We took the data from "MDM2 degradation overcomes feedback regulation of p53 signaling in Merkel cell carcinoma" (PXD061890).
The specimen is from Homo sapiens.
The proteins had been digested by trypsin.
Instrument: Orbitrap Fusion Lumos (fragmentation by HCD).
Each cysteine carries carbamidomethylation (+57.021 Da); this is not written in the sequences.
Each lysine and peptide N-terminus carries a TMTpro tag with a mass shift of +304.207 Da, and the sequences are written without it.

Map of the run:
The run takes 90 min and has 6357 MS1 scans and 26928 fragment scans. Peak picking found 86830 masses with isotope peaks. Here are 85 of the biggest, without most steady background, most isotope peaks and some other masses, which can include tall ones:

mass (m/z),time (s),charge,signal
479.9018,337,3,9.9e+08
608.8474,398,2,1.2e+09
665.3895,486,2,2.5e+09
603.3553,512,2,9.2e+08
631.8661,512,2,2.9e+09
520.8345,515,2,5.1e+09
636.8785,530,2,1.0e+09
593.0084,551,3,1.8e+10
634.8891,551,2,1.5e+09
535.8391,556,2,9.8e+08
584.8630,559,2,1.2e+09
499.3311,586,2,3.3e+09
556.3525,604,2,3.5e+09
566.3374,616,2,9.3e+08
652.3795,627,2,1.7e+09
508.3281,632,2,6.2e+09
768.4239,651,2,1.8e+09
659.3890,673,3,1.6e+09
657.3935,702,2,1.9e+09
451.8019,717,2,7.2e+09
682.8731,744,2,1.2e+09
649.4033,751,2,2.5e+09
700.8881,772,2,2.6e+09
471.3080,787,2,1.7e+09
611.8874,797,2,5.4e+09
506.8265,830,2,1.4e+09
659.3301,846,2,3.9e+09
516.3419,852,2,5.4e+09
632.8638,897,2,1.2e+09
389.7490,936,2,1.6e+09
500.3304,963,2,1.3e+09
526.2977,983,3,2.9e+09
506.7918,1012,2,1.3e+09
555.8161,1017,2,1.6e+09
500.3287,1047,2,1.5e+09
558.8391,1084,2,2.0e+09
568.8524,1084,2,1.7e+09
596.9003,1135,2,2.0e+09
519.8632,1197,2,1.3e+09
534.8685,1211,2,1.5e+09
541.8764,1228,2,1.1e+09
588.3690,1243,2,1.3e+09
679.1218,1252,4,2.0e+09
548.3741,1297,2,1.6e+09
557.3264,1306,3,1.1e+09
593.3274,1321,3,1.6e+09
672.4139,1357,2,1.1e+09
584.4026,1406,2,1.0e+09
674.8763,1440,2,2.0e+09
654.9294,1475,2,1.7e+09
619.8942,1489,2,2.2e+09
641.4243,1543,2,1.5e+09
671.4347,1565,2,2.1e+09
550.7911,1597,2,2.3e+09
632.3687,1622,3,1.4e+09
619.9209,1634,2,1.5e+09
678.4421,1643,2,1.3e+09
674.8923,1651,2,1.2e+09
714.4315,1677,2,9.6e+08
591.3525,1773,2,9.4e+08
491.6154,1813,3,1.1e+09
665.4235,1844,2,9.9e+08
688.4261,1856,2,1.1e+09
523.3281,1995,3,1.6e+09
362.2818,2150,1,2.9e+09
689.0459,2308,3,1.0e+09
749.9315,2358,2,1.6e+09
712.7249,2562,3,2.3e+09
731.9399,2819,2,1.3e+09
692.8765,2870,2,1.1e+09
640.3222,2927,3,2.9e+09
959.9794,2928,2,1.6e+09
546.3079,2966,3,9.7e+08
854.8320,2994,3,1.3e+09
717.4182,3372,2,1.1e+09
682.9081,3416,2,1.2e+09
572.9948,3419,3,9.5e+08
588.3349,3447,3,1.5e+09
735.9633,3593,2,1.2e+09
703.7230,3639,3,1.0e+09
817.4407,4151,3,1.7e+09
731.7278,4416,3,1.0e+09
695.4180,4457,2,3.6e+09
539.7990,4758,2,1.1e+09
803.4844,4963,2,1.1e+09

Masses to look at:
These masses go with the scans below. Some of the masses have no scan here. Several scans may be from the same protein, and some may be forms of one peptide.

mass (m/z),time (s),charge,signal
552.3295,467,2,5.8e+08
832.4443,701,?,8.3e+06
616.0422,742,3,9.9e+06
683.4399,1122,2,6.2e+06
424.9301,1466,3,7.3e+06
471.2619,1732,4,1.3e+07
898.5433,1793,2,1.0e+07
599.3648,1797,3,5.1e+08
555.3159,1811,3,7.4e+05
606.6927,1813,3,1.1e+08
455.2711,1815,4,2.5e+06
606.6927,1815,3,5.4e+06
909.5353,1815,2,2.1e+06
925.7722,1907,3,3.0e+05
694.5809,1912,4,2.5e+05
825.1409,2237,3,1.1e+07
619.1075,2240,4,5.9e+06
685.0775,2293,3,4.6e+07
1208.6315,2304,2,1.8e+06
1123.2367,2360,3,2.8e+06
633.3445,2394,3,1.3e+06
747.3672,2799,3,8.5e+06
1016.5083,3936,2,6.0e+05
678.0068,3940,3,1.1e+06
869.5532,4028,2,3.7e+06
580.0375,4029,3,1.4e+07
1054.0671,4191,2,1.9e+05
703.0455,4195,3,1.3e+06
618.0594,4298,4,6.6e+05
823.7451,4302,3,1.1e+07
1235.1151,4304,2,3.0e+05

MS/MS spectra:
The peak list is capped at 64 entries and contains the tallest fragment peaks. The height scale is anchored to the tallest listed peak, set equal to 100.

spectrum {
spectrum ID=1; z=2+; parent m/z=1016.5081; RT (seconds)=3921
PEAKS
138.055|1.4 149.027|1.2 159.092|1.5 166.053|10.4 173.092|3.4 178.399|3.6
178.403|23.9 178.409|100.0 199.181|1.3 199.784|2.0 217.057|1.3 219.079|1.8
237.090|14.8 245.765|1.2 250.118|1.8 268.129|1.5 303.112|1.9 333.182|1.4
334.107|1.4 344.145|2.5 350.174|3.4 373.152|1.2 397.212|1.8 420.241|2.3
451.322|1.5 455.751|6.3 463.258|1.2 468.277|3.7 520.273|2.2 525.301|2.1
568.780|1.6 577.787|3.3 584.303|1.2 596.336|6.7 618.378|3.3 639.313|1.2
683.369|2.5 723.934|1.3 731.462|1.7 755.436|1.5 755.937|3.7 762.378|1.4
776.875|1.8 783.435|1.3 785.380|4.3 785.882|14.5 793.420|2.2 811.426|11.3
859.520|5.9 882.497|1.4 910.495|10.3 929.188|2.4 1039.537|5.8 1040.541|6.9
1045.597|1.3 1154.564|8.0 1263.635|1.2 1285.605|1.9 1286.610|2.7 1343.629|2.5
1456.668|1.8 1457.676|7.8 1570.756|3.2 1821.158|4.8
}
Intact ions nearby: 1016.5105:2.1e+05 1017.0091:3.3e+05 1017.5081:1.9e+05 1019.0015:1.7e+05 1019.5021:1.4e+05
Peptide: YGASQVEDMGNIILAM[Oxidation] (confidence 99%)
From: Epithelial splicing regulatory protein 1 (ESRP1, Q6NXG1)
Peaks accounted for:
m/z 166.053: y(1)
m/z 173.092: y(2)-CH4SO
m/z 219.079: y(2)-H2O
m/z 237.090: y(2)
m/z 303.112: int(MGN)
m/z 344.145: int(VED)
m/z 350.174: y(3)
m/z 463.258: y(4)
m/z 468.277: b(1)
m/z 525.301: b(2)
m/z 596.336: b(3)
m/z 683.369: b(4)
m/z 783.435: a(5)
m/z 793.420: b(5)-H2O
m/z 811.426: b(5)
m/z 882.497: a(6)
m/z 910.495: b(6)
m/z 1039.537: b(7)
m/z 1040.541: b(7) 13C
m/z 1154.564: b(8)
m/z 1285.605: b(9)
m/z 1286.610: b(9) 13C
m/z 1456.668: b(11)

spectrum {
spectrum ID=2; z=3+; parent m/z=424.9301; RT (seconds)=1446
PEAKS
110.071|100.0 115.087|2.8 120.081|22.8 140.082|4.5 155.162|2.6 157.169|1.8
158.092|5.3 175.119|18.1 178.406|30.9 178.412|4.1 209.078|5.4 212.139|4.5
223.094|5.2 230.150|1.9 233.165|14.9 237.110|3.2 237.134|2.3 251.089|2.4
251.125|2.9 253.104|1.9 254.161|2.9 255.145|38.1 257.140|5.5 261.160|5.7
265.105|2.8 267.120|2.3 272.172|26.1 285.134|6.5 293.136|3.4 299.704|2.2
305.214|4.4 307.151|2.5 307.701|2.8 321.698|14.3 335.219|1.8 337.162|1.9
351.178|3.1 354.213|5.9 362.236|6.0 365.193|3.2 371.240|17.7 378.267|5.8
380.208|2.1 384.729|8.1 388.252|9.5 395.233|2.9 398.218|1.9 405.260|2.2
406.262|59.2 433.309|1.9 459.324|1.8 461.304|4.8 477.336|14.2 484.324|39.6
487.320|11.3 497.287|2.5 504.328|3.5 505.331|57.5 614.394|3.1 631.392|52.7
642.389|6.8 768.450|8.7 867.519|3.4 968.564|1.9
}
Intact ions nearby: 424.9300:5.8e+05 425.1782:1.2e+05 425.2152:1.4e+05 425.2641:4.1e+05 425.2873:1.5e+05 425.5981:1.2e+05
Peptide: TVHFIVPR (confidence 99%)
From: Phosphatidylinositol-3,5-bisphosphate 3-phosphatase MTMR6 (MTMR6, Q9Y217)
Peaks accounted for:
m/z 110.071: Imm-H
m/z 120.081: Imm-F
m/z 158.092: y(1)-NH3
m/z 175.119: y(1)
m/z 233.165: int(FI-CO)
m/z 237.134: int(VH)
m/z 254.161: y(2)-H2O
m/z 255.145: y(2)-NH3
m/z 257.140: int(HF-CO)
m/z 261.160: int(FI)
m/z 272.172: y(2)
m/z 285.134: int(HF)
m/z 305.214: intact tag
m/z 321.698: b(3)(2+)
m/z 354.213: y(3)-NH3
m/z 371.240: y(3)
m/z 378.267: a(1)
m/z 384.729: y(6)(2+)
m/z 395.233: b(4)(2+)
m/z 398.218: int(HFI)
m/z 406.262: b(1)
m/z 477.336: a(2)
m/z 484.324: y(4)
m/z 487.320: b(2)-H2O
m/z 497.287: int(VHFI)
m/z 505.331: b(2)
m/z 614.394: a(3)
m/z 631.392: y(5)
m/z 642.389: b(3)
m/z 768.450: y(6)
m/z 867.519: y(7)

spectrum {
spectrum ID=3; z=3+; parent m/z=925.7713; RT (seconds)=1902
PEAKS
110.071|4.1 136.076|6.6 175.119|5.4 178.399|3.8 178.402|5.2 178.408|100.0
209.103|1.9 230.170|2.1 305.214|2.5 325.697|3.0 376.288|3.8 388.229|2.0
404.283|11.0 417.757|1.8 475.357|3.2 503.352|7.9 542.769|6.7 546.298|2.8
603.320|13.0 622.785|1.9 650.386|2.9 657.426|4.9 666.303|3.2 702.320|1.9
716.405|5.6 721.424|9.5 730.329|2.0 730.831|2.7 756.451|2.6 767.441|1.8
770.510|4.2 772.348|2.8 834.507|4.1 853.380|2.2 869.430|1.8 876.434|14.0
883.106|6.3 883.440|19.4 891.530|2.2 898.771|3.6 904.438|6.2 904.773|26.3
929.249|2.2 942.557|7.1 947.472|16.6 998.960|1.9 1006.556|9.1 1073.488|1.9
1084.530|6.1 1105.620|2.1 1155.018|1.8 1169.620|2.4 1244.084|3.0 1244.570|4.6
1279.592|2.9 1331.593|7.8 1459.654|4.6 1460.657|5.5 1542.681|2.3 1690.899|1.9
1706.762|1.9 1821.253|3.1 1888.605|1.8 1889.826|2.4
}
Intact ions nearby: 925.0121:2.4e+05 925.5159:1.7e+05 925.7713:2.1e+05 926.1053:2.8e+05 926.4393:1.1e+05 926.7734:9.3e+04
Peptide: VVM[Oxidation]ALGDYM[Oxidation]GASCHACIGGTNVR (confidence 99%)
From: Eukaryotic initiation factor 4A-I (EIF4A1, P60842)
Peaks accounted for:
m/z 110.071: Imm-H
m/z 136.076: Imm-Y
m/z 175.119: y(1)
m/z 305.214: intact tag
m/z 376.288: a(1)
m/z 388.229: y(3)
m/z 404.283: b(1)
m/z 475.357: a(2)
m/z 503.352: b(2)
m/z 542.769: y(10)(2+)
m/z 546.298: y(5)
m/z 603.320: y(6)
m/z 622.785: y(11)(2+)
m/z 650.386: b(3)
m/z 657.426: b(4)-CH4SO
m/z 666.303: y(12)(2+)
m/z 716.405: y(7)
m/z 721.424: b(4)
m/z 730.329: y(14)(2+)
m/z 730.831: y(14)(2+) 13C
m/z 770.510: b(5)-CH4SO
m/z 834.507: b(5)
m/z 876.434: y(8)
m/z 891.530: b(6)
m/z 904.438: precursor-CH4SO(3+)
m/z 942.557: b(7)-CH4SO
m/z 947.472: y(9)
m/z 1006.556: b(7)
m/z 1084.530: y(10)
m/z 1105.620: b(8)-CH4SO
m/z 1169.620: b(8)
m/z 1244.570: y(11)
m/z 1331.593: y(12)
m/z 1459.654: y(14)
m/z 1460.657: y(14) 13C
m/z 1542.681: y(15)-CH4SO

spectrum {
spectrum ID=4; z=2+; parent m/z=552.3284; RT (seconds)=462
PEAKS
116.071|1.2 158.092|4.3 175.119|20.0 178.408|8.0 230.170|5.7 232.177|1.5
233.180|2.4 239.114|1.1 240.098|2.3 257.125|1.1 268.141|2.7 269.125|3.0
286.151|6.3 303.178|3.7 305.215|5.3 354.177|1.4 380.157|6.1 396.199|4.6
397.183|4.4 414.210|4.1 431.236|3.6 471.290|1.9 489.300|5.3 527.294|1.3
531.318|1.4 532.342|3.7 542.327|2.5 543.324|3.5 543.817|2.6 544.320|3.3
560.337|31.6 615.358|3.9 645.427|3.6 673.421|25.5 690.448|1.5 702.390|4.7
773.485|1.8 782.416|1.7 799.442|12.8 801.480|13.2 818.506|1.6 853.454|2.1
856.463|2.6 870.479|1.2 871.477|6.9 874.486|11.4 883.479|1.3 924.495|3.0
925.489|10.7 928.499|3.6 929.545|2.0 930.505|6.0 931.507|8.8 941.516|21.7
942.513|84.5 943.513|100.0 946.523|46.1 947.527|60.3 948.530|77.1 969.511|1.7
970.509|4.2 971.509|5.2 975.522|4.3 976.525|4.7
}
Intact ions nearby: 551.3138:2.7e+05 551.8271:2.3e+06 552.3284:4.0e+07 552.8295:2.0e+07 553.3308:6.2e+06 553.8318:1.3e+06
Peptide: PSAIQQR (confidence 99%)
From: Eukaryotic initiation factor 4A-I (EIF4A1, P60842) (or a close relative)
Peaks accounted for:
m/z 158.092: y(1)-NH3
m/z 175.119: y(1)
m/z 286.151: y(2)-NH3
m/z 303.178: y(2)
m/z 305.215: intact tag
m/z 414.210: y(3)-NH3
m/z 431.236: y(3)
m/z 471.290: b(2)-H2O
m/z 489.300: b(2)
m/z 527.294: y(4)-NH3
m/z 532.342: a(3)
m/z 542.327: b(3)-H2O
m/z 543.324: precursor-H2O(2+)
m/z 543.817: precursor-NH3(2+)
m/z 544.320: y(4)
m/z 560.337: b(3)
m/z 615.358: y(5)
m/z 645.427: a(4)
m/z 673.421: b(4)
m/z 702.390: y(6)
m/z 773.485: a(5)
m/z 801.480: b(5)
m/z 929.545: b(6)

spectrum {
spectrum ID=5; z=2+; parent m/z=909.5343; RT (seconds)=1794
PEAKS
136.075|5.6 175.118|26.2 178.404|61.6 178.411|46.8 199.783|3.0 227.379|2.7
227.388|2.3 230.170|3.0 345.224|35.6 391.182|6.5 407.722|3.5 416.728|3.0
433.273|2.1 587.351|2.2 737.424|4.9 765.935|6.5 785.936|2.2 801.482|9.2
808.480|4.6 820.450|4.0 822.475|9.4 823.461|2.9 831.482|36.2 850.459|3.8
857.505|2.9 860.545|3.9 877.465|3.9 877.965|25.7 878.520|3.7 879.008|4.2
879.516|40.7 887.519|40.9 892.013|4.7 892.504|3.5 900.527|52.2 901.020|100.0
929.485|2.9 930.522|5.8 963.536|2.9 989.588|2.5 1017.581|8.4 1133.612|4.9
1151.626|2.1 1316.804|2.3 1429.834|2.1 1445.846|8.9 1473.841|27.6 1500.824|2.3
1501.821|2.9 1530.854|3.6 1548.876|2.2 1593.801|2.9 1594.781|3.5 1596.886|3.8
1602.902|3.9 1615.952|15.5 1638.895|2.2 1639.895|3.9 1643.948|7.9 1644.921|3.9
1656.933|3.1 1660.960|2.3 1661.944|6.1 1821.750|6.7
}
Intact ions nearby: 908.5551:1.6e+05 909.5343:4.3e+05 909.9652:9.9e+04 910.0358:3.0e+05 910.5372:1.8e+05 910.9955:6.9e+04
Peptide: KEELTLEGIR with a sodium ion in place of a proton (+21.982 Da); the site is not settled (confidence 90%)
From: Eukaryotic initiation factor 4A-I (EIF4A1, P60842)
Peaks accounted for:
m/z 175.118: y(1)
m/z 345.224: y(3)
m/z 587.351: y(5)
m/z 737.424: b(7)(2+)
m/z 765.935: b(8)(2+)
m/z 801.482: y(7)
m/z 822.475: b(9)(2+)
m/z 860.545: a(2)
m/z 900.527: precursor-H2O(2+)
m/z 901.020: precursor-NH3(2+)
m/z 930.522: y(8)
m/z 989.588: a(3)
m/z 1017.581: b(3)
m/z 1445.846: a(7)
m/z 1473.841: b(7)
m/z 1530.854: b(8)
m/z 1615.952: a(9)
m/z 1643.948: b(9)

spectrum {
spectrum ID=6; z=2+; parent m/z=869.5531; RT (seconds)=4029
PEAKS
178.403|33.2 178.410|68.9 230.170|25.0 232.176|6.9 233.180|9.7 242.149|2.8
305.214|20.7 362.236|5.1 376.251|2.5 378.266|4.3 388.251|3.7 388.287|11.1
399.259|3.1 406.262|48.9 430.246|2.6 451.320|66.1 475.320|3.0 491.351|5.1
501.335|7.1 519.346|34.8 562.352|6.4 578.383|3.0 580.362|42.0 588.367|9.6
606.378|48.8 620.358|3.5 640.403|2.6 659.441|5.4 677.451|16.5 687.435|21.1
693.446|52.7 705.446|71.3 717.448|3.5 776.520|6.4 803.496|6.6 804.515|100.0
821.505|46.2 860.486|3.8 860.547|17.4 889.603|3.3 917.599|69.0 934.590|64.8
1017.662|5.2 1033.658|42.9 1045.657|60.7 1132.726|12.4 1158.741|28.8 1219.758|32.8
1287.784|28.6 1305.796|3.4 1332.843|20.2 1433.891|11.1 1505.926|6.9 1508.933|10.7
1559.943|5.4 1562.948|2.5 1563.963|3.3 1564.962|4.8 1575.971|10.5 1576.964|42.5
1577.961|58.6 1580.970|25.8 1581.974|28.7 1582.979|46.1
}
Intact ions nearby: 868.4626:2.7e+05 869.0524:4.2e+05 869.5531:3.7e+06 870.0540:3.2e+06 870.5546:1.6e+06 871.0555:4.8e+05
Peptide: TISVVLQLEK (confidence 99%)
From: DNA repair protein XRCC1 (XRCC1, P18887)
Peaks accounted for:
m/z 242.149: int(LQ)
m/z 305.214: intact tag
m/z 378.266: a(1)
m/z 399.259: int(ISVV)
m/z 406.262: b(1)
m/z 451.320: y(1)
m/z 491.351: a(2)
m/z 501.335: b(2)-H2O
m/z 519.346: b(2)
m/z 562.352: y(2)-H2O
m/z 578.383: a(3)
m/z 580.362: y(2)
m/z 588.367: b(3)-H2O
m/z 606.378: b(3)
m/z 677.451: a(4)
m/z 687.435: b(4)-H2O
m/z 693.446: y(3)
m/z 705.446: b(4)
m/z 776.520: a(5)
m/z 803.496: y(4)-H2O
m/z 804.515: b(5)
m/z 821.505: y(4)
m/z 860.547: precursor-H2O(2+)
m/z 889.603: a(6)
m/z 917.599: b(6)
m/z 934.590: y(5)
m/z 1017.662: a(7)
m/z 1033.658: y(6)
m/z 1045.657: b(7)
m/z 1132.726: y(7)
m/z 1158.741: b(8)
m/z 1219.758: y(8)
m/z 1287.784: b(9)
m/z 1332.843: y(9)

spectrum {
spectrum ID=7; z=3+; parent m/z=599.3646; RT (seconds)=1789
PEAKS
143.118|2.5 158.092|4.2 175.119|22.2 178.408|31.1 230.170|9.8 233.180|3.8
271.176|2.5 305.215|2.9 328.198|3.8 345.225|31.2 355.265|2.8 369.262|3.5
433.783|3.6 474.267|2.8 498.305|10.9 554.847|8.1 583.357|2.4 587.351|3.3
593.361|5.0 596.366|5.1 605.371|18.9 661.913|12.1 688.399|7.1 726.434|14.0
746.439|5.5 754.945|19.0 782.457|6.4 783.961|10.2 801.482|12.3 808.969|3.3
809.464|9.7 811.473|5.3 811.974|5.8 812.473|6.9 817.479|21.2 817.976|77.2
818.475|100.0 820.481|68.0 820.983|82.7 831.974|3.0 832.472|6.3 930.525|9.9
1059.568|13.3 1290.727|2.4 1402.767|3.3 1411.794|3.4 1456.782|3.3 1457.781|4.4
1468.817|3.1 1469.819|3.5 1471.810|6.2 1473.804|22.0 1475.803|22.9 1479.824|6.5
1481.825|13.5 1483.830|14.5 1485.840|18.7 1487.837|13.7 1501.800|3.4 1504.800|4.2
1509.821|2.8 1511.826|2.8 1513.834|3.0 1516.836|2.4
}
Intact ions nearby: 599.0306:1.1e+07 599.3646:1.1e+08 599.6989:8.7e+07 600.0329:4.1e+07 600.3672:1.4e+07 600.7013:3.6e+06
Compared with scan 5, this peptide measures about 21.98 Da lighter. Recurring here: that scan's y(1), y(3), y(5), y(7) and y(8). Shifted by that mass, divided by the ion's charge: scan 5's b(7)(2+) to 726.434, b(8)(2+) to 754.945.
Peptide: KEELTLEGIR (confidence 99%)
From: Eukaryotic initiation factor 4A-I (EIF4A1, P60842)
Peaks accounted for:
m/z 158.092: y(1)-NH3
m/z 175.119: y(1)
m/z 271.176: y(2)-NH3
m/z 305.215: intact tag
m/z 328.198: y(3)-NH3
m/z 345.225: y(3)
m/z 369.262: b(1)(2+)
m/z 433.783: b(2)(2+)
m/z 474.267: y(4)
m/z 498.305: b(3)(2+)
m/z 554.847: b(4)(2+)
m/z 587.351: y(5)
m/z 593.361: precursor-H2O(3+)
m/z 596.366: b(5)-H2O(2+)
m/z 605.371: b(5)(2+)
m/z 661.913: b(6)(2+)
m/z 688.399: y(6)
m/z 726.434: b(7)(2+)
m/z 754.945: b(8)(2+)
m/z 801.482: y(7)
m/z 930.525: y(8)
m/z 1059.568: y(9)

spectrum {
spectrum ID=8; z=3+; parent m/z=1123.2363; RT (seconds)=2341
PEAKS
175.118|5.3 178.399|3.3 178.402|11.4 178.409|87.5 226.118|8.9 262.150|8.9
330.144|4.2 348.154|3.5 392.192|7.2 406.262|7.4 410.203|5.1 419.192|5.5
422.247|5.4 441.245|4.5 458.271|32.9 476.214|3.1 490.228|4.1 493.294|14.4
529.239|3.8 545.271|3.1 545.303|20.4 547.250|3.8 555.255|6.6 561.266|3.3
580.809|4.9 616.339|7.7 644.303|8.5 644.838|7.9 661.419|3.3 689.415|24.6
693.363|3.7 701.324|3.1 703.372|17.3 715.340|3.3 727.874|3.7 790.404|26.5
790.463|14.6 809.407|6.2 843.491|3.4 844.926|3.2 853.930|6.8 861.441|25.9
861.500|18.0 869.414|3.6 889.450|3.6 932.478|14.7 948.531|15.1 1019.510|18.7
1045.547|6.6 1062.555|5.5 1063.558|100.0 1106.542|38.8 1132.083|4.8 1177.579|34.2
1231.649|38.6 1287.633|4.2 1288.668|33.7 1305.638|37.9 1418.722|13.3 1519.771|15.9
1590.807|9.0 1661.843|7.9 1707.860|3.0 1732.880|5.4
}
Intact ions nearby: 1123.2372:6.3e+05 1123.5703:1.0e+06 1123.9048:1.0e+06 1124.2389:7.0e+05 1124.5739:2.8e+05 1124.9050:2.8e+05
Peptide: TSPVTASDPAGPSYAAATLQASSAASSASPVSR (confidence 99%)
From: DNA repair protein XRCC1 (XRCC1, P18887)
Peaks accounted for:
m/z 175.118: y(1)
m/z 226.118: int(PAG)
m/z 262.150: y(2)
m/z 330.144: int(PSY-H2O)
m/z 348.154: int(PSY)
m/z 406.262: b(1)
m/z 410.203: int(PAGPS)
m/z 419.192: int(PSYA)
m/z 441.245: y(4)-NH3
m/z 458.271: y(4)
m/z 490.228: int(PSYAA)
m/z 493.294: b(2)
m/z 545.303: y(5)
m/z 561.266: int(PSYAAA)
m/z 616.339: y(6)
m/z 661.419: a(4)
m/z 689.415: b(4)
m/z 703.372: y(7)
m/z 790.404: y(8)
m/z 790.463: b(5)
m/z 843.491: b(6)-H2O
m/z 861.441: y(9)
m/z 861.500: b(6)
m/z 932.478: y(10)
m/z 948.531: b(7)
m/z 1019.510: y(11)
m/z 1045.547: b(8)-H2O
m/z 1063.558: b(8)
m/z 1106.542: y(12)
m/z 1177.579: y(13)
m/z 1231.649: b(10)
m/z 1287.633: y(14)-H2O
m/z 1288.668: b(11)
m/z 1305.638: y(14)
m/z 1418.722: y(15)
m/z 1519.771: y(16)
m/z 1590.807: y(17)
m/z 1661.843: y(18)
m/z 1732.880: y(19)

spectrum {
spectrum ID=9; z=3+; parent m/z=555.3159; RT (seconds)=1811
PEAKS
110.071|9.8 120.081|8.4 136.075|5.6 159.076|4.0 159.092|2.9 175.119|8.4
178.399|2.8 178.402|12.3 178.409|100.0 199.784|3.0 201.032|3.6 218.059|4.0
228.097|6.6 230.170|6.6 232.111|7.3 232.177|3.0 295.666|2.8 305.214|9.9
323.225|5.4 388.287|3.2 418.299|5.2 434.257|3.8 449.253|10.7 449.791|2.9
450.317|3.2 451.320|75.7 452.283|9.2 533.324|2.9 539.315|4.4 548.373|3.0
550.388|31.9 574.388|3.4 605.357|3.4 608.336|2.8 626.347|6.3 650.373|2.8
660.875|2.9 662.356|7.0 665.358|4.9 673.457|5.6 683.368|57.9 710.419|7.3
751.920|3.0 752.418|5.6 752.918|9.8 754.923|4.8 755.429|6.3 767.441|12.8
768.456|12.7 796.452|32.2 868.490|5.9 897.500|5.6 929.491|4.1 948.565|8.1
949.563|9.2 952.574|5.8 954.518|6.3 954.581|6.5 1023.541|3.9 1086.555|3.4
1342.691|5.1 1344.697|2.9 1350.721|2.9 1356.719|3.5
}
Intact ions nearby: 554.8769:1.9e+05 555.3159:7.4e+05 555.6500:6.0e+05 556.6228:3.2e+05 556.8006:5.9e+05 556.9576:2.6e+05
Peptide: FSSGITGCVK (confidence 99%)
From: Basement membrane-specific heparan sulfate proteoglycan core protein (HSPG2, P98160)
Peaks accounted for:
m/z 120.081: Imm-F
m/z 159.076: int(TG)
m/z 218.059: int(GC)
m/z 305.214: intact tag
m/z 451.320: y(1)
m/z 452.283: b(1)
m/z 539.315: b(2)
m/z 550.388: y(2)
m/z 608.336: b(3)-H2O
m/z 626.347: b(3)
m/z 665.358: b(4)-H2O
m/z 683.368: b(4)
m/z 710.419: y(3)
m/z 767.441: y(4)
m/z 768.456: a(5)
m/z 796.452: b(5)
m/z 868.490: y(5)
m/z 897.500: b(6)
m/z 954.518: b(7)

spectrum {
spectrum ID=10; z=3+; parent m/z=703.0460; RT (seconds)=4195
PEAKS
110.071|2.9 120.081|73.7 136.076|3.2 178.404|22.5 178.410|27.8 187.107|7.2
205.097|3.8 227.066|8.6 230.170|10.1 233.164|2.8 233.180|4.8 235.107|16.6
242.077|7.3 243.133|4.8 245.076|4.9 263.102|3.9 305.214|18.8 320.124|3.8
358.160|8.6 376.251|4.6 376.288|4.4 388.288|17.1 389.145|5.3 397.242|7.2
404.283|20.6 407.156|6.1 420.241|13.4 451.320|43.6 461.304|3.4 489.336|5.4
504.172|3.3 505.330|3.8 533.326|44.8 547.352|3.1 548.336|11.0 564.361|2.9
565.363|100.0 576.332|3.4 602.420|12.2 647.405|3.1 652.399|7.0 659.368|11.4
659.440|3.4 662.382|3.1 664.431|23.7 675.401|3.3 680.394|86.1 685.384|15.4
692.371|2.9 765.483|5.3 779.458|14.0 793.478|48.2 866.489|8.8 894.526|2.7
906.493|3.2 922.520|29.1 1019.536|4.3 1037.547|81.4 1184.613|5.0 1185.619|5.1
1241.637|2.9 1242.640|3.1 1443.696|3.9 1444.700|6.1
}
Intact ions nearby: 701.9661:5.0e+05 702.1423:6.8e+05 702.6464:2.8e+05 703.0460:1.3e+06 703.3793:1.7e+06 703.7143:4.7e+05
Peptide: VEFLEDFGSDVNK (confidence 99%)
From: Pre-mRNA-processing factor 39 (PRPF39, Q86UA1)
Peaks accounted for:
m/z 120.081: Imm-F
m/z 205.097: int(FG)
m/z 227.066: int(ED-H2O)
m/z 235.107: int(DF-CO)
m/z 243.133: int(LE)
m/z 245.076: int(ED)
m/z 263.102: int(DF)
m/z 305.214: intact tag
m/z 320.124: int(DFG)
m/z 358.160: int(LED)
m/z 376.288: a(1)
m/z 404.283: b(1)
m/z 407.156: int(DFGS)
m/z 451.320: y(1)
m/z 505.330: a(2)
m/z 533.326: b(2)
m/z 547.352: y(2)-H2O
m/z 548.336: y(2)-NH3
m/z 565.363: y(2)
m/z 647.405: y(3)-NH3
m/z 652.399: a(3)
m/z 662.382: b(3)-H2O
m/z 664.431: y(3)
m/z 680.394: b(3)
m/z 765.483: a(4)
m/z 779.458: y(4)
m/z 793.478: b(4)
m/z 866.489: y(5)
m/z 894.526: a(5)
m/z 906.493: y(6)-NH3
m/z 922.520: b(5)
m/z 1019.536: b(6)-H2O
m/z 1037.547: b(6)
m/z 1184.613: b(7)
m/z 1185.619: b(7) 13C
m/z 1241.637: b(8)
m/z 1242.640: b(8) 13C
m/z 1443.696: b(10)
m/z 1444.700: b(10) 13C

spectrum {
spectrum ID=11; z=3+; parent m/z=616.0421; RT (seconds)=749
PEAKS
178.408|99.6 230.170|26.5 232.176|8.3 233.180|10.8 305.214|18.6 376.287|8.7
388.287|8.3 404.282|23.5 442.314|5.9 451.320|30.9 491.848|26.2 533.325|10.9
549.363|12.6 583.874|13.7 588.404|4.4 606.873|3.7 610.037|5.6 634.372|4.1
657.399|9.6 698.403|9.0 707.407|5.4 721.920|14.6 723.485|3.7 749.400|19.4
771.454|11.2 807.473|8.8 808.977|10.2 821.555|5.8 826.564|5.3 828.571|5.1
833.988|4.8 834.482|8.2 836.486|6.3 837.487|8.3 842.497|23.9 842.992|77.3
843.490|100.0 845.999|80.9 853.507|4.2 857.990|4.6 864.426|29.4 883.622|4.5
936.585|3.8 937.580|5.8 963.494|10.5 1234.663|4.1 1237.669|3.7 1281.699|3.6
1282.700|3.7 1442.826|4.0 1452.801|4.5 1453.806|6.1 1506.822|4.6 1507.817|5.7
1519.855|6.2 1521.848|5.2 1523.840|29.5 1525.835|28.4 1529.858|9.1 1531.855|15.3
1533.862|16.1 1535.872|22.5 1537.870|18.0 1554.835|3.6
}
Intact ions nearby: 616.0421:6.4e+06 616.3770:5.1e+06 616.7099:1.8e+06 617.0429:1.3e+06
Peptide: VETDDVKK (confidence 99%)
From: CD2-associated protein (CD2AP, Q9Y5K6)
Peaks accounted for:
m/z 305.214: intact tag
m/z 376.287: a(1)
m/z 404.282: b(1)
m/z 442.314: y(2)(2+)
m/z 451.320: y(1)
m/z 491.848: y(3)(2+)
m/z 533.325: b(2)
m/z 549.363: y(4)(2+)
m/z 606.873: y(5)(2+)
m/z 610.037: precursor-H2O(3+)
m/z 634.372: b(3)
m/z 657.399: y(6)(2+)
m/z 698.403: b(7)(2+)
m/z 721.920: y(7)(2+)
m/z 749.400: b(4)
m/z 864.426: b(5)
m/z 883.622: y(2)
m/z 963.494: b(6)
m/z 1442.826: y(7)

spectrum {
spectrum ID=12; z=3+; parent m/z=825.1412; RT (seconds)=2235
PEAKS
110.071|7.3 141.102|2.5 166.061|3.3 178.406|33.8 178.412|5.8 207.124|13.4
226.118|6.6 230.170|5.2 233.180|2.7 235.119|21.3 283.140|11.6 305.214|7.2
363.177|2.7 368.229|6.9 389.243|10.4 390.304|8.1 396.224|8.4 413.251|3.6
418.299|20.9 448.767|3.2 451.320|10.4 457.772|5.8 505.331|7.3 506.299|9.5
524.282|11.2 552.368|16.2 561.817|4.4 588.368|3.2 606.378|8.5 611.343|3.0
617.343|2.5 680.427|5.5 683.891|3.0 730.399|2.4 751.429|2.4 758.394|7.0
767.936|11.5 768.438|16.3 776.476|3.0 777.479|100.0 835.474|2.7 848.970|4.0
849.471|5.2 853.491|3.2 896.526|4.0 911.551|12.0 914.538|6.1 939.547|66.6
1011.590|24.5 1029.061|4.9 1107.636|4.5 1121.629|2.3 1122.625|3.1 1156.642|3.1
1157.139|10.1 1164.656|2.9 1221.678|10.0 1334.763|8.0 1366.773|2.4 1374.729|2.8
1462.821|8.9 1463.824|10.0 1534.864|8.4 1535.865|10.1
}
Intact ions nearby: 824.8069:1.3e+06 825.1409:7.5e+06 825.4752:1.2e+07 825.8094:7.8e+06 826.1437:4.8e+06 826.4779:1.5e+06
Peptide: ISTYGLPAGGIQPHPQTK (confidence 99%)
From: CD2-associated protein (CD2AP, Q9Y5K6)
Peaks accounted for:
m/z 110.071: Imm-H
m/z 207.124: int(PH-CO)
m/z 226.118: int(QP)
m/z 235.119: int(PH)
m/z 283.140: int(PAGG)
m/z 305.214: intact tag
m/z 363.177: int(QPH)
m/z 389.243: y(4)(2+)
m/z 390.304: a(1)
m/z 396.224: int(GIQP)
m/z 418.299: b(1)
m/z 448.767: y(5)-H2O(2+)
m/z 451.320: y(1)
m/z 457.772: y(5)(2+)
m/z 505.331: b(2)
m/z 506.299: y(6)(2+)
m/z 524.282: int(PAGGIQ)
m/z 552.368: y(2)
m/z 561.817: y(7)-NH3(2+)
m/z 588.368: b(3)-H2O
m/z 606.378: b(3)
m/z 680.427: y(3)
m/z 683.891: y(10)(2+)
m/z 751.429: b(4)-H2O
m/z 767.936: y(12)(2+)
m/z 768.438: y(12)(2+) 13C
m/z 777.479: y(4)
m/z 848.970: b(14)(2+)
m/z 849.471: b(14)(2+) 13C
m/z 896.526: y(5)-H2O
m/z 911.551: a(6)
m/z 914.538: y(5)
m/z 939.547: b(6)
m/z 1011.590: y(6)
m/z 1107.636: b(8)
m/z 1121.629: y(7)-H2O
m/z 1122.625: y(7)-NH3
m/z 1164.656: b(9)
m/z 1221.678: b(10)
m/z 1334.763: b(11)
m/z 1366.773: y(10)
m/z 1462.821: b(12)
m/z 1463.824: b(12) 13C
m/z 1534.864: y(12)
m/z 1535.865: y(12) 13C

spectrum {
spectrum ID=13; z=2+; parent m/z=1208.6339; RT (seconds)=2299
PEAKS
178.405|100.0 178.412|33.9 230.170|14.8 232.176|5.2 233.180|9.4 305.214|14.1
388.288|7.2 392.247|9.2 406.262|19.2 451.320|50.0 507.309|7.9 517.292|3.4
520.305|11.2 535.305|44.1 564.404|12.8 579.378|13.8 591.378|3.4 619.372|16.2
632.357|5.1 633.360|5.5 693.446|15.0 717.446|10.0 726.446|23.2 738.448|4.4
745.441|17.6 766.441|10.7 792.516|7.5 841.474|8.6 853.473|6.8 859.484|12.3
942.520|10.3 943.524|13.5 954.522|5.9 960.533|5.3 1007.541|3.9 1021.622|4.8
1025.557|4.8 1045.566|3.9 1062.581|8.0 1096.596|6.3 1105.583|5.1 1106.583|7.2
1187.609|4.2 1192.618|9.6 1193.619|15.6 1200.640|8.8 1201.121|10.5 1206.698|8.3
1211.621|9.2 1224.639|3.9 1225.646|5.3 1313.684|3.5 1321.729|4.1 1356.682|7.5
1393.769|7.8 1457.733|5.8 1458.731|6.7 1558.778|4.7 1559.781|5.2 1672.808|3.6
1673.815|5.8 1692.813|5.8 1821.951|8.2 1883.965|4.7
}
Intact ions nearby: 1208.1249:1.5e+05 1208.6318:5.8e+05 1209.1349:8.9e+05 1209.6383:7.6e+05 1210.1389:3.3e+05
Peptide: TEPINTTYSYTDFQK (confidence 99%)
From: DDB1- and CUL4-associated factor 16 (DCAF16, Q9NXF7)
Peaks accounted for:
m/z 305.214: intact tag
m/z 406.262: b(1)
m/z 451.320: y(1)
m/z 507.309: a(2)
m/z 517.292: b(2)-H2O
m/z 535.305: b(2)
m/z 579.378: y(2)
m/z 632.357: b(3)
m/z 717.446: a(4)
m/z 726.446: y(3)
m/z 745.441: b(4)
m/z 841.474: y(4)
m/z 859.484: b(5)
m/z 942.520: y(5)
m/z 960.533: b(6)
m/z 1105.583: y(6)
m/z 1192.618: y(7)
m/z 1224.639: b(8)
m/z 1225.646: b(8) 13C
m/z 1672.808: b(12)-H2O
m/z 1673.815: b(12)-H2O 13C

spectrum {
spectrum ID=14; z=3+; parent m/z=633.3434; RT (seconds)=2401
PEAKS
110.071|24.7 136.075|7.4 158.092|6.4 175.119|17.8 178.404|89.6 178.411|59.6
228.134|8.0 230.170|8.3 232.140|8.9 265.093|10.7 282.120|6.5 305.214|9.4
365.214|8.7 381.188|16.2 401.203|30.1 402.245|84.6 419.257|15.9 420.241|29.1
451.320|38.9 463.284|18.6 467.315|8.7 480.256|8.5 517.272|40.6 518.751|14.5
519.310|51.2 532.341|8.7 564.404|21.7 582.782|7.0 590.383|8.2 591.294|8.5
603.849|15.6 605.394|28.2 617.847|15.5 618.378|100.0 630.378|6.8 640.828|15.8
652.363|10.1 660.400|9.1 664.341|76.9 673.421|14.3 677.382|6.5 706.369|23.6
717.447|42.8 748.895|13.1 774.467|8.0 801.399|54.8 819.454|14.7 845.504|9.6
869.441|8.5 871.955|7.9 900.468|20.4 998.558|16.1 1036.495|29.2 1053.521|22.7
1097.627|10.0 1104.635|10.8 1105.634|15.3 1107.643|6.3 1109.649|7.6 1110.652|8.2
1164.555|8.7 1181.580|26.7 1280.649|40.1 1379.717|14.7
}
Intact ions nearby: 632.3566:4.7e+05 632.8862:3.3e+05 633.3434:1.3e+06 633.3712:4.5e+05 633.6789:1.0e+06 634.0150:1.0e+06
Peptide: DVVVQH[Oxidation]VHFDGLGR (confidence 90%)
From: Sorting and assembly machinery component 50 homolog (SAMM50, Q9Y512)
Peaks accounted for:
m/z 110.071: Imm-H
m/z 158.092: y(1)-NH3
m/z 175.119: y(1)
m/z 228.134: int(VQ)
m/z 232.140: y(2)
m/z 282.120: int(QH[Oxidation])
m/z 305.214: intact tag
m/z 381.188: int(VQH[Oxidation])
m/z 401.203: y(7)(2+)
m/z 402.245: y(4)
m/z 420.241: b(1)
m/z 480.256: int(VVQH[Oxidation])
m/z 517.272: y(5)
m/z 518.751: y(9)-NH3(2+)
m/z 519.310: b(2)
m/z 582.782: y(10)-NH3(2+)
m/z 590.383: a(3)
m/z 591.294: y(10)(2+)
m/z 617.847: b(8)(2+)
m/z 618.378: b(3)
m/z 640.828: y(11)(2+)
m/z 664.341: y(6)
m/z 717.447: b(4)
m/z 748.895: b(10)(2+)
m/z 801.399: y(7)
m/z 845.504: b(5)
m/z 900.468: y(8)
m/z 998.558: b(6)
m/z 1036.495: y(9)-NH3
m/z 1053.521: y(9)
m/z 1097.627: b(7)
m/z 1164.555: y(10)-NH3
m/z 1181.580: y(10)
m/z 1280.649: y(11)
m/z 1379.717: y(12)

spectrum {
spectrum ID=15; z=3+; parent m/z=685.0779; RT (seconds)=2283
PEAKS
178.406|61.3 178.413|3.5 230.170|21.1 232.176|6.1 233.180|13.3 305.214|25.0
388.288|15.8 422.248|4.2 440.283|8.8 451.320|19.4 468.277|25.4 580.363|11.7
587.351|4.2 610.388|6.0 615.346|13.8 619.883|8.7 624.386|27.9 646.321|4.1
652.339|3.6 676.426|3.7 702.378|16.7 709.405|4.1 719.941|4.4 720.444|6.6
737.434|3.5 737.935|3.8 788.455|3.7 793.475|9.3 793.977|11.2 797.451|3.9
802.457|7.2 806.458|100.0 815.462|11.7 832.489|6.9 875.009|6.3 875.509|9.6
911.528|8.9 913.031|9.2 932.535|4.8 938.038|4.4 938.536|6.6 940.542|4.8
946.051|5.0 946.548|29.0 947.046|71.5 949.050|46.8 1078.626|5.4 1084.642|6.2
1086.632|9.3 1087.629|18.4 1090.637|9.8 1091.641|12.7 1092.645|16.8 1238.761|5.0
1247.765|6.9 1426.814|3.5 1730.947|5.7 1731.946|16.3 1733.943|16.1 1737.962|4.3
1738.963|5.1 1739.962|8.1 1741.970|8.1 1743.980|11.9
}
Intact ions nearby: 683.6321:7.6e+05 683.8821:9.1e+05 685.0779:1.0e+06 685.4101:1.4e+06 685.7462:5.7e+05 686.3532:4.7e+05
Peptide: YFSLKPEEK (confidence 99%)
From: CD2-associated protein (CD2AP, Q9Y5K6)
Peaks accounted for:
m/z 305.214: intact tag
m/z 440.283: a(1)
m/z 451.320: y(1)
m/z 468.277: b(1)
m/z 580.363: y(2)
m/z 587.351: a(2)
m/z 615.346: b(2)
m/z 619.883: y(5)(2+)
m/z 624.386: b(5)(2+)
m/z 676.426: y(6)(2+)
m/z 702.378: b(3)
m/z 709.405: y(3)
m/z 719.941: y(7)(2+)
m/z 720.444: y(7)(2+) 13C
m/z 737.434: b(7)(2+)
m/z 737.935: b(7)(2+) 13C
m/z 788.455: y(4)-H2O
m/z 793.475: y(8)(2+)
m/z 793.977: y(8)(2+) 13C
m/z 797.451: b(4)-H2O
m/z 806.458: y(4)
m/z 815.462: b(4)
m/z 1238.761: y(5)
m/z 1247.765: b(5)

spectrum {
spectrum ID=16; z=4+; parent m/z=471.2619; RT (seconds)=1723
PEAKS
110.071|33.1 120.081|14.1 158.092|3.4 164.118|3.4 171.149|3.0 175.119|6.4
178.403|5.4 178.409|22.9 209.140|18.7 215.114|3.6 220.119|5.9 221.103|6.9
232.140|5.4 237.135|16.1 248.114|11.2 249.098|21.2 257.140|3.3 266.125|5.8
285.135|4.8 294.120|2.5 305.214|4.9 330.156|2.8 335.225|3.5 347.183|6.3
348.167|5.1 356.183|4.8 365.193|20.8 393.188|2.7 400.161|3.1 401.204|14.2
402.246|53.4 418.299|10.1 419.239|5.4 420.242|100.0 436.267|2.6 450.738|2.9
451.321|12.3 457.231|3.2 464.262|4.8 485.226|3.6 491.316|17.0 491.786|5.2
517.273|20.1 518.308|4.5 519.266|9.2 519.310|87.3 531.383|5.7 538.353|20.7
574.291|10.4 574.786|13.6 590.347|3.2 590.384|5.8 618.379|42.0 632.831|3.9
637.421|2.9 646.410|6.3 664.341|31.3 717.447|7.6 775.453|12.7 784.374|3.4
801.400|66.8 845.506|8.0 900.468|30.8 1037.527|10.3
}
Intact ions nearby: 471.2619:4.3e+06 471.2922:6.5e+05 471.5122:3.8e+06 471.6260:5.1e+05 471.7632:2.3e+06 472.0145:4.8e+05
Relative to scan 14, the neutral mass is about 15.99 Da lighter. Recurring here: scan 14's y(1), y(2), y(4), y(5), y(6), y(7), y(7)(2+) and y(8). Moved by the same mass, divided by the ion's charge: that scan's y(9) to 1037.527, y(11)(2+) to 632.831.
Peptide: DVVVQHVHFDGLGR (confidence 99%)
From: Sorting and assembly machinery component 50 homolog (SAMM50, Q9Y512)
Peaks accounted for:
m/z 110.071: Imm-H
m/z 120.081: Imm-F
m/z 158.092: y(1)-NH3
m/z 175.119: y(1)
m/z 209.140: int(HV-CO)
m/z 215.114: y(2)-NH3
m/z 232.140: y(2)
m/z 237.135: int(HV)
m/z 257.140: int(HF-CO)
m/z 266.125: int(QH)
m/z 285.135: int(HF)
m/z 305.214: intact tag
m/z 365.193: int(VQH)
m/z 400.161: int(HFD)
m/z 401.204: y(7)(2+)
m/z 402.246: y(4)
m/z 420.242: b(1)
m/z 450.738: y(8)(2+)
m/z 464.262: int(VVQH)
m/z 491.316: a(2)
m/z 491.786: b(6)(2+)
m/z 517.273: y(5)
m/z 519.266: y(9)(2+)
m/z 519.310: b(2)
m/z 574.291: y(10)-H2O(2+)
m/z 574.786: y(10)-NH3(2+)
m/z 590.384: a(3)
m/z 618.379: b(3)
m/z 632.831: y(11)(2+)
m/z 664.341: y(6)
m/z 717.447: b(4)
m/z 784.374: y(7)-NH3
m/z 801.400: y(7)
m/z 845.506: b(5)
m/z 900.468: y(8)
m/z 1037.527: y(9)

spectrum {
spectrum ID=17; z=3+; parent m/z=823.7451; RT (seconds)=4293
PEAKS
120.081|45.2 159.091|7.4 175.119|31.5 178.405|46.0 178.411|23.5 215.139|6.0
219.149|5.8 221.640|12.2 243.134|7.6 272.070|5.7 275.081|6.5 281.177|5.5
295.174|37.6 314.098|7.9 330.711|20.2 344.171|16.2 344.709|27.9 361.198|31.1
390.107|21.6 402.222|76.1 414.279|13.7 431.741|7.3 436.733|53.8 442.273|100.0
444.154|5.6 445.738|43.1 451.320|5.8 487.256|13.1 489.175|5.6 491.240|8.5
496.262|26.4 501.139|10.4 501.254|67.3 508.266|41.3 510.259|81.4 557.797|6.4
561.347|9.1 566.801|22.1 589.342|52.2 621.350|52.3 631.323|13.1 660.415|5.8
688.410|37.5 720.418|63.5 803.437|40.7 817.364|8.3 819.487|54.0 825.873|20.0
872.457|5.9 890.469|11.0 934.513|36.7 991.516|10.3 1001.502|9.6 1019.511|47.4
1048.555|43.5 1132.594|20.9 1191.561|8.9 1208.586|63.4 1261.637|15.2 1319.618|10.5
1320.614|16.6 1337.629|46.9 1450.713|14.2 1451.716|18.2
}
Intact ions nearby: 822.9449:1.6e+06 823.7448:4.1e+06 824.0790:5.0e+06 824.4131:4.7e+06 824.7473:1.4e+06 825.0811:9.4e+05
Peptide: HFVDSELECNDVVLFWR (confidence 99%)
From: Dynamin-like GTPase OPA1, mitochondrial (OPA1, O60313)
Peaks accounted for:
m/z 120.081: Imm-F
m/z 159.091: Imm-W
m/z 175.119: y(1)
m/z 215.139: int(EL-CO)
m/z 221.640: b(1)(2+)
m/z 243.134: int(EL)
m/z 275.081: int(CN)
m/z 295.174: b(2)(2+)
m/z 344.171: y(2)-NH3
m/z 344.709: b(3)(2+)
m/z 361.198: y(2)
m/z 390.107: int(CND)
m/z 402.222: b(4)(2+)
m/z 414.279: a(1)
m/z 436.733: b(5)-H2O(2+)
m/z 442.273: b(1)
m/z 445.738: b(5)(2+)
m/z 489.175: int(CNDV)
m/z 491.240: y(3)-NH3
m/z 501.254: b(6)-H2O(2+)
m/z 508.266: y(3)
m/z 510.259: b(6)(2+)
m/z 557.797: b(7)-H2O(2+)
m/z 561.347: a(2)
m/z 566.801: b(7)(2+)
m/z 589.342: b(2)
m/z 621.350: y(4)
m/z 631.323: b(8)(2+)
m/z 660.415: a(3)
m/z 688.410: b(3)
m/z 720.418: y(5)
m/z 803.437: b(4)
m/z 817.364: b(11)-NH3(2+)
m/z 819.487: y(6)
m/z 825.873: b(11)(2+)
m/z 872.457: b(5)-H2O
m/z 890.469: b(5)
m/z 934.513: y(7)
m/z 991.516: a(6)
m/z 1001.502: b(6)-H2O
m/z 1019.511: b(6)
m/z 1048.555: y(8)
m/z 1132.594: b(7)
m/z 1191.561: y(9)-NH3
m/z 1208.586: y(9)
m/z 1261.637: b(8)
m/z 1319.618: y(10)-H2O
m/z 1320.614: y(10)-NH3
m/z 1337.629: y(10)
m/z 1450.713: y(11)
m/z 1451.716: y(11) 13C

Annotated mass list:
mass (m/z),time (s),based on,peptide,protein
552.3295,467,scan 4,PSAIQQR,EIF4A1 (or a close relative)
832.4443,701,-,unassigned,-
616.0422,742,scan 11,VETDDVKK,CD2AP
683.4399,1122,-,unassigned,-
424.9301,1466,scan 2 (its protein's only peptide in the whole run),TVHFIVPR,MTMR6 (rests on one peptide)
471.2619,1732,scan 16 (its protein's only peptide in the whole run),DVVVQHVHFDGLGR,SAMM50 (rests on one peptide)
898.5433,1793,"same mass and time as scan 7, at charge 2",KEELTLEGIR,EIF4A1
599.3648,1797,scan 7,KEELTLEGIR,EIF4A1
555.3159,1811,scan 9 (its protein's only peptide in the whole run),FSSGITGCVK,HSPG2 (rests on one peptide)
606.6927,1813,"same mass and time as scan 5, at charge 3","KEELTLEGIR and a sodium ion in place of a proton (+21.982 Da), position not fixed by the fragments",EIF4A1
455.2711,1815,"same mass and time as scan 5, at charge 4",KEELTLEGIR + a sodium ion in place of a proton (+21.982 Da) (site open),EIF4A1
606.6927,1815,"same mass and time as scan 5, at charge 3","KEELTLEGIR, carrying a sodium ion in place of a proton (+21.982 Da) at an undetermined site",EIF4A1
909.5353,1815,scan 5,"KEELTLEGIR and a sodium ion in place of a proton (+21.982 Da), position not fixed by the fragments",EIF4A1
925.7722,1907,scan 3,VVM[Oxidation]ALGDYM[Oxidation]GASCHACIGGTNVR,EIF4A1
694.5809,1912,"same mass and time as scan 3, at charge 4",VVM[Oxidation]ALGDYM[Oxidation]GASCHACIGGTNVR,EIF4A1
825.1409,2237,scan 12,ISTYGLPAGGIQPHPQTK,CD2AP
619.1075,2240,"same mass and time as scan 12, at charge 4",ISTYGLPAGGIQPHPQTK,CD2AP
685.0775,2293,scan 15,YFSLKPEEK,CD2AP
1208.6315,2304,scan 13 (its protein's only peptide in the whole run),TEPINTTYSYTDFQK,DCAF16 (rests on one peptide)
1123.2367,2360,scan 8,TSPVTASDPAGPSYAAATLQASSAASSASPVSR,XRCC1
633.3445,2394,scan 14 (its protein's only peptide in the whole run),DVVVQH[Oxidation]VHFDGLGR,SAMM50 (rests on one peptide)
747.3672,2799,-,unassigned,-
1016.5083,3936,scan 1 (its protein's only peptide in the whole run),YGASQVEDMGNIILAM[Oxidation],ESRP1 (rests on one peptide)
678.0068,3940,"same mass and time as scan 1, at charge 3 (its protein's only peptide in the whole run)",YGASQVEDMGNIILAM[Oxidation],ESRP1 (rests on one peptide)
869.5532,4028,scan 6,TISVVLQLEK,XRCC1
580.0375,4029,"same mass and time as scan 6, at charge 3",TISVVLQLEK,XRCC1
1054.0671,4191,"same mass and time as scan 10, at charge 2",VEFLEDFGSDVNK,PRPF39
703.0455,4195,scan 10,VEFLEDFGSDVNK,PRPF39
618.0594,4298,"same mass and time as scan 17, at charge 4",HFVDSELECNDVVLFWR,OPA1
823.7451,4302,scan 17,HFVDSELECNDVVLFWR,OPA1
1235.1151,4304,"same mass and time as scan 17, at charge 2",HFVDSELECNDVVLFWR,OPA1

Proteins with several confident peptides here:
- Scans 3, 4, 5 and 7: 3 peptides of Eukaryotic initiation factor 4A-I (EIF4A1, P60842). These scans cover residues 55-61, 119-141 and 238-247 of its 406 residues. 1 of the peptides could also come from a close relative.
- Scans 6 and 8: 2 peptides of DNA repair protein XRCC1 (XRCC1, P18887). These scans cover residues 42-51 and 198-230 of its 633 residues.
- Scans 11, 12 and 15: 3 peptides of CD2-associated protein (CD2AP, Q9Y5K6). These scans cover residues 85-102, 361-369 and 573-580 of its 639 residues.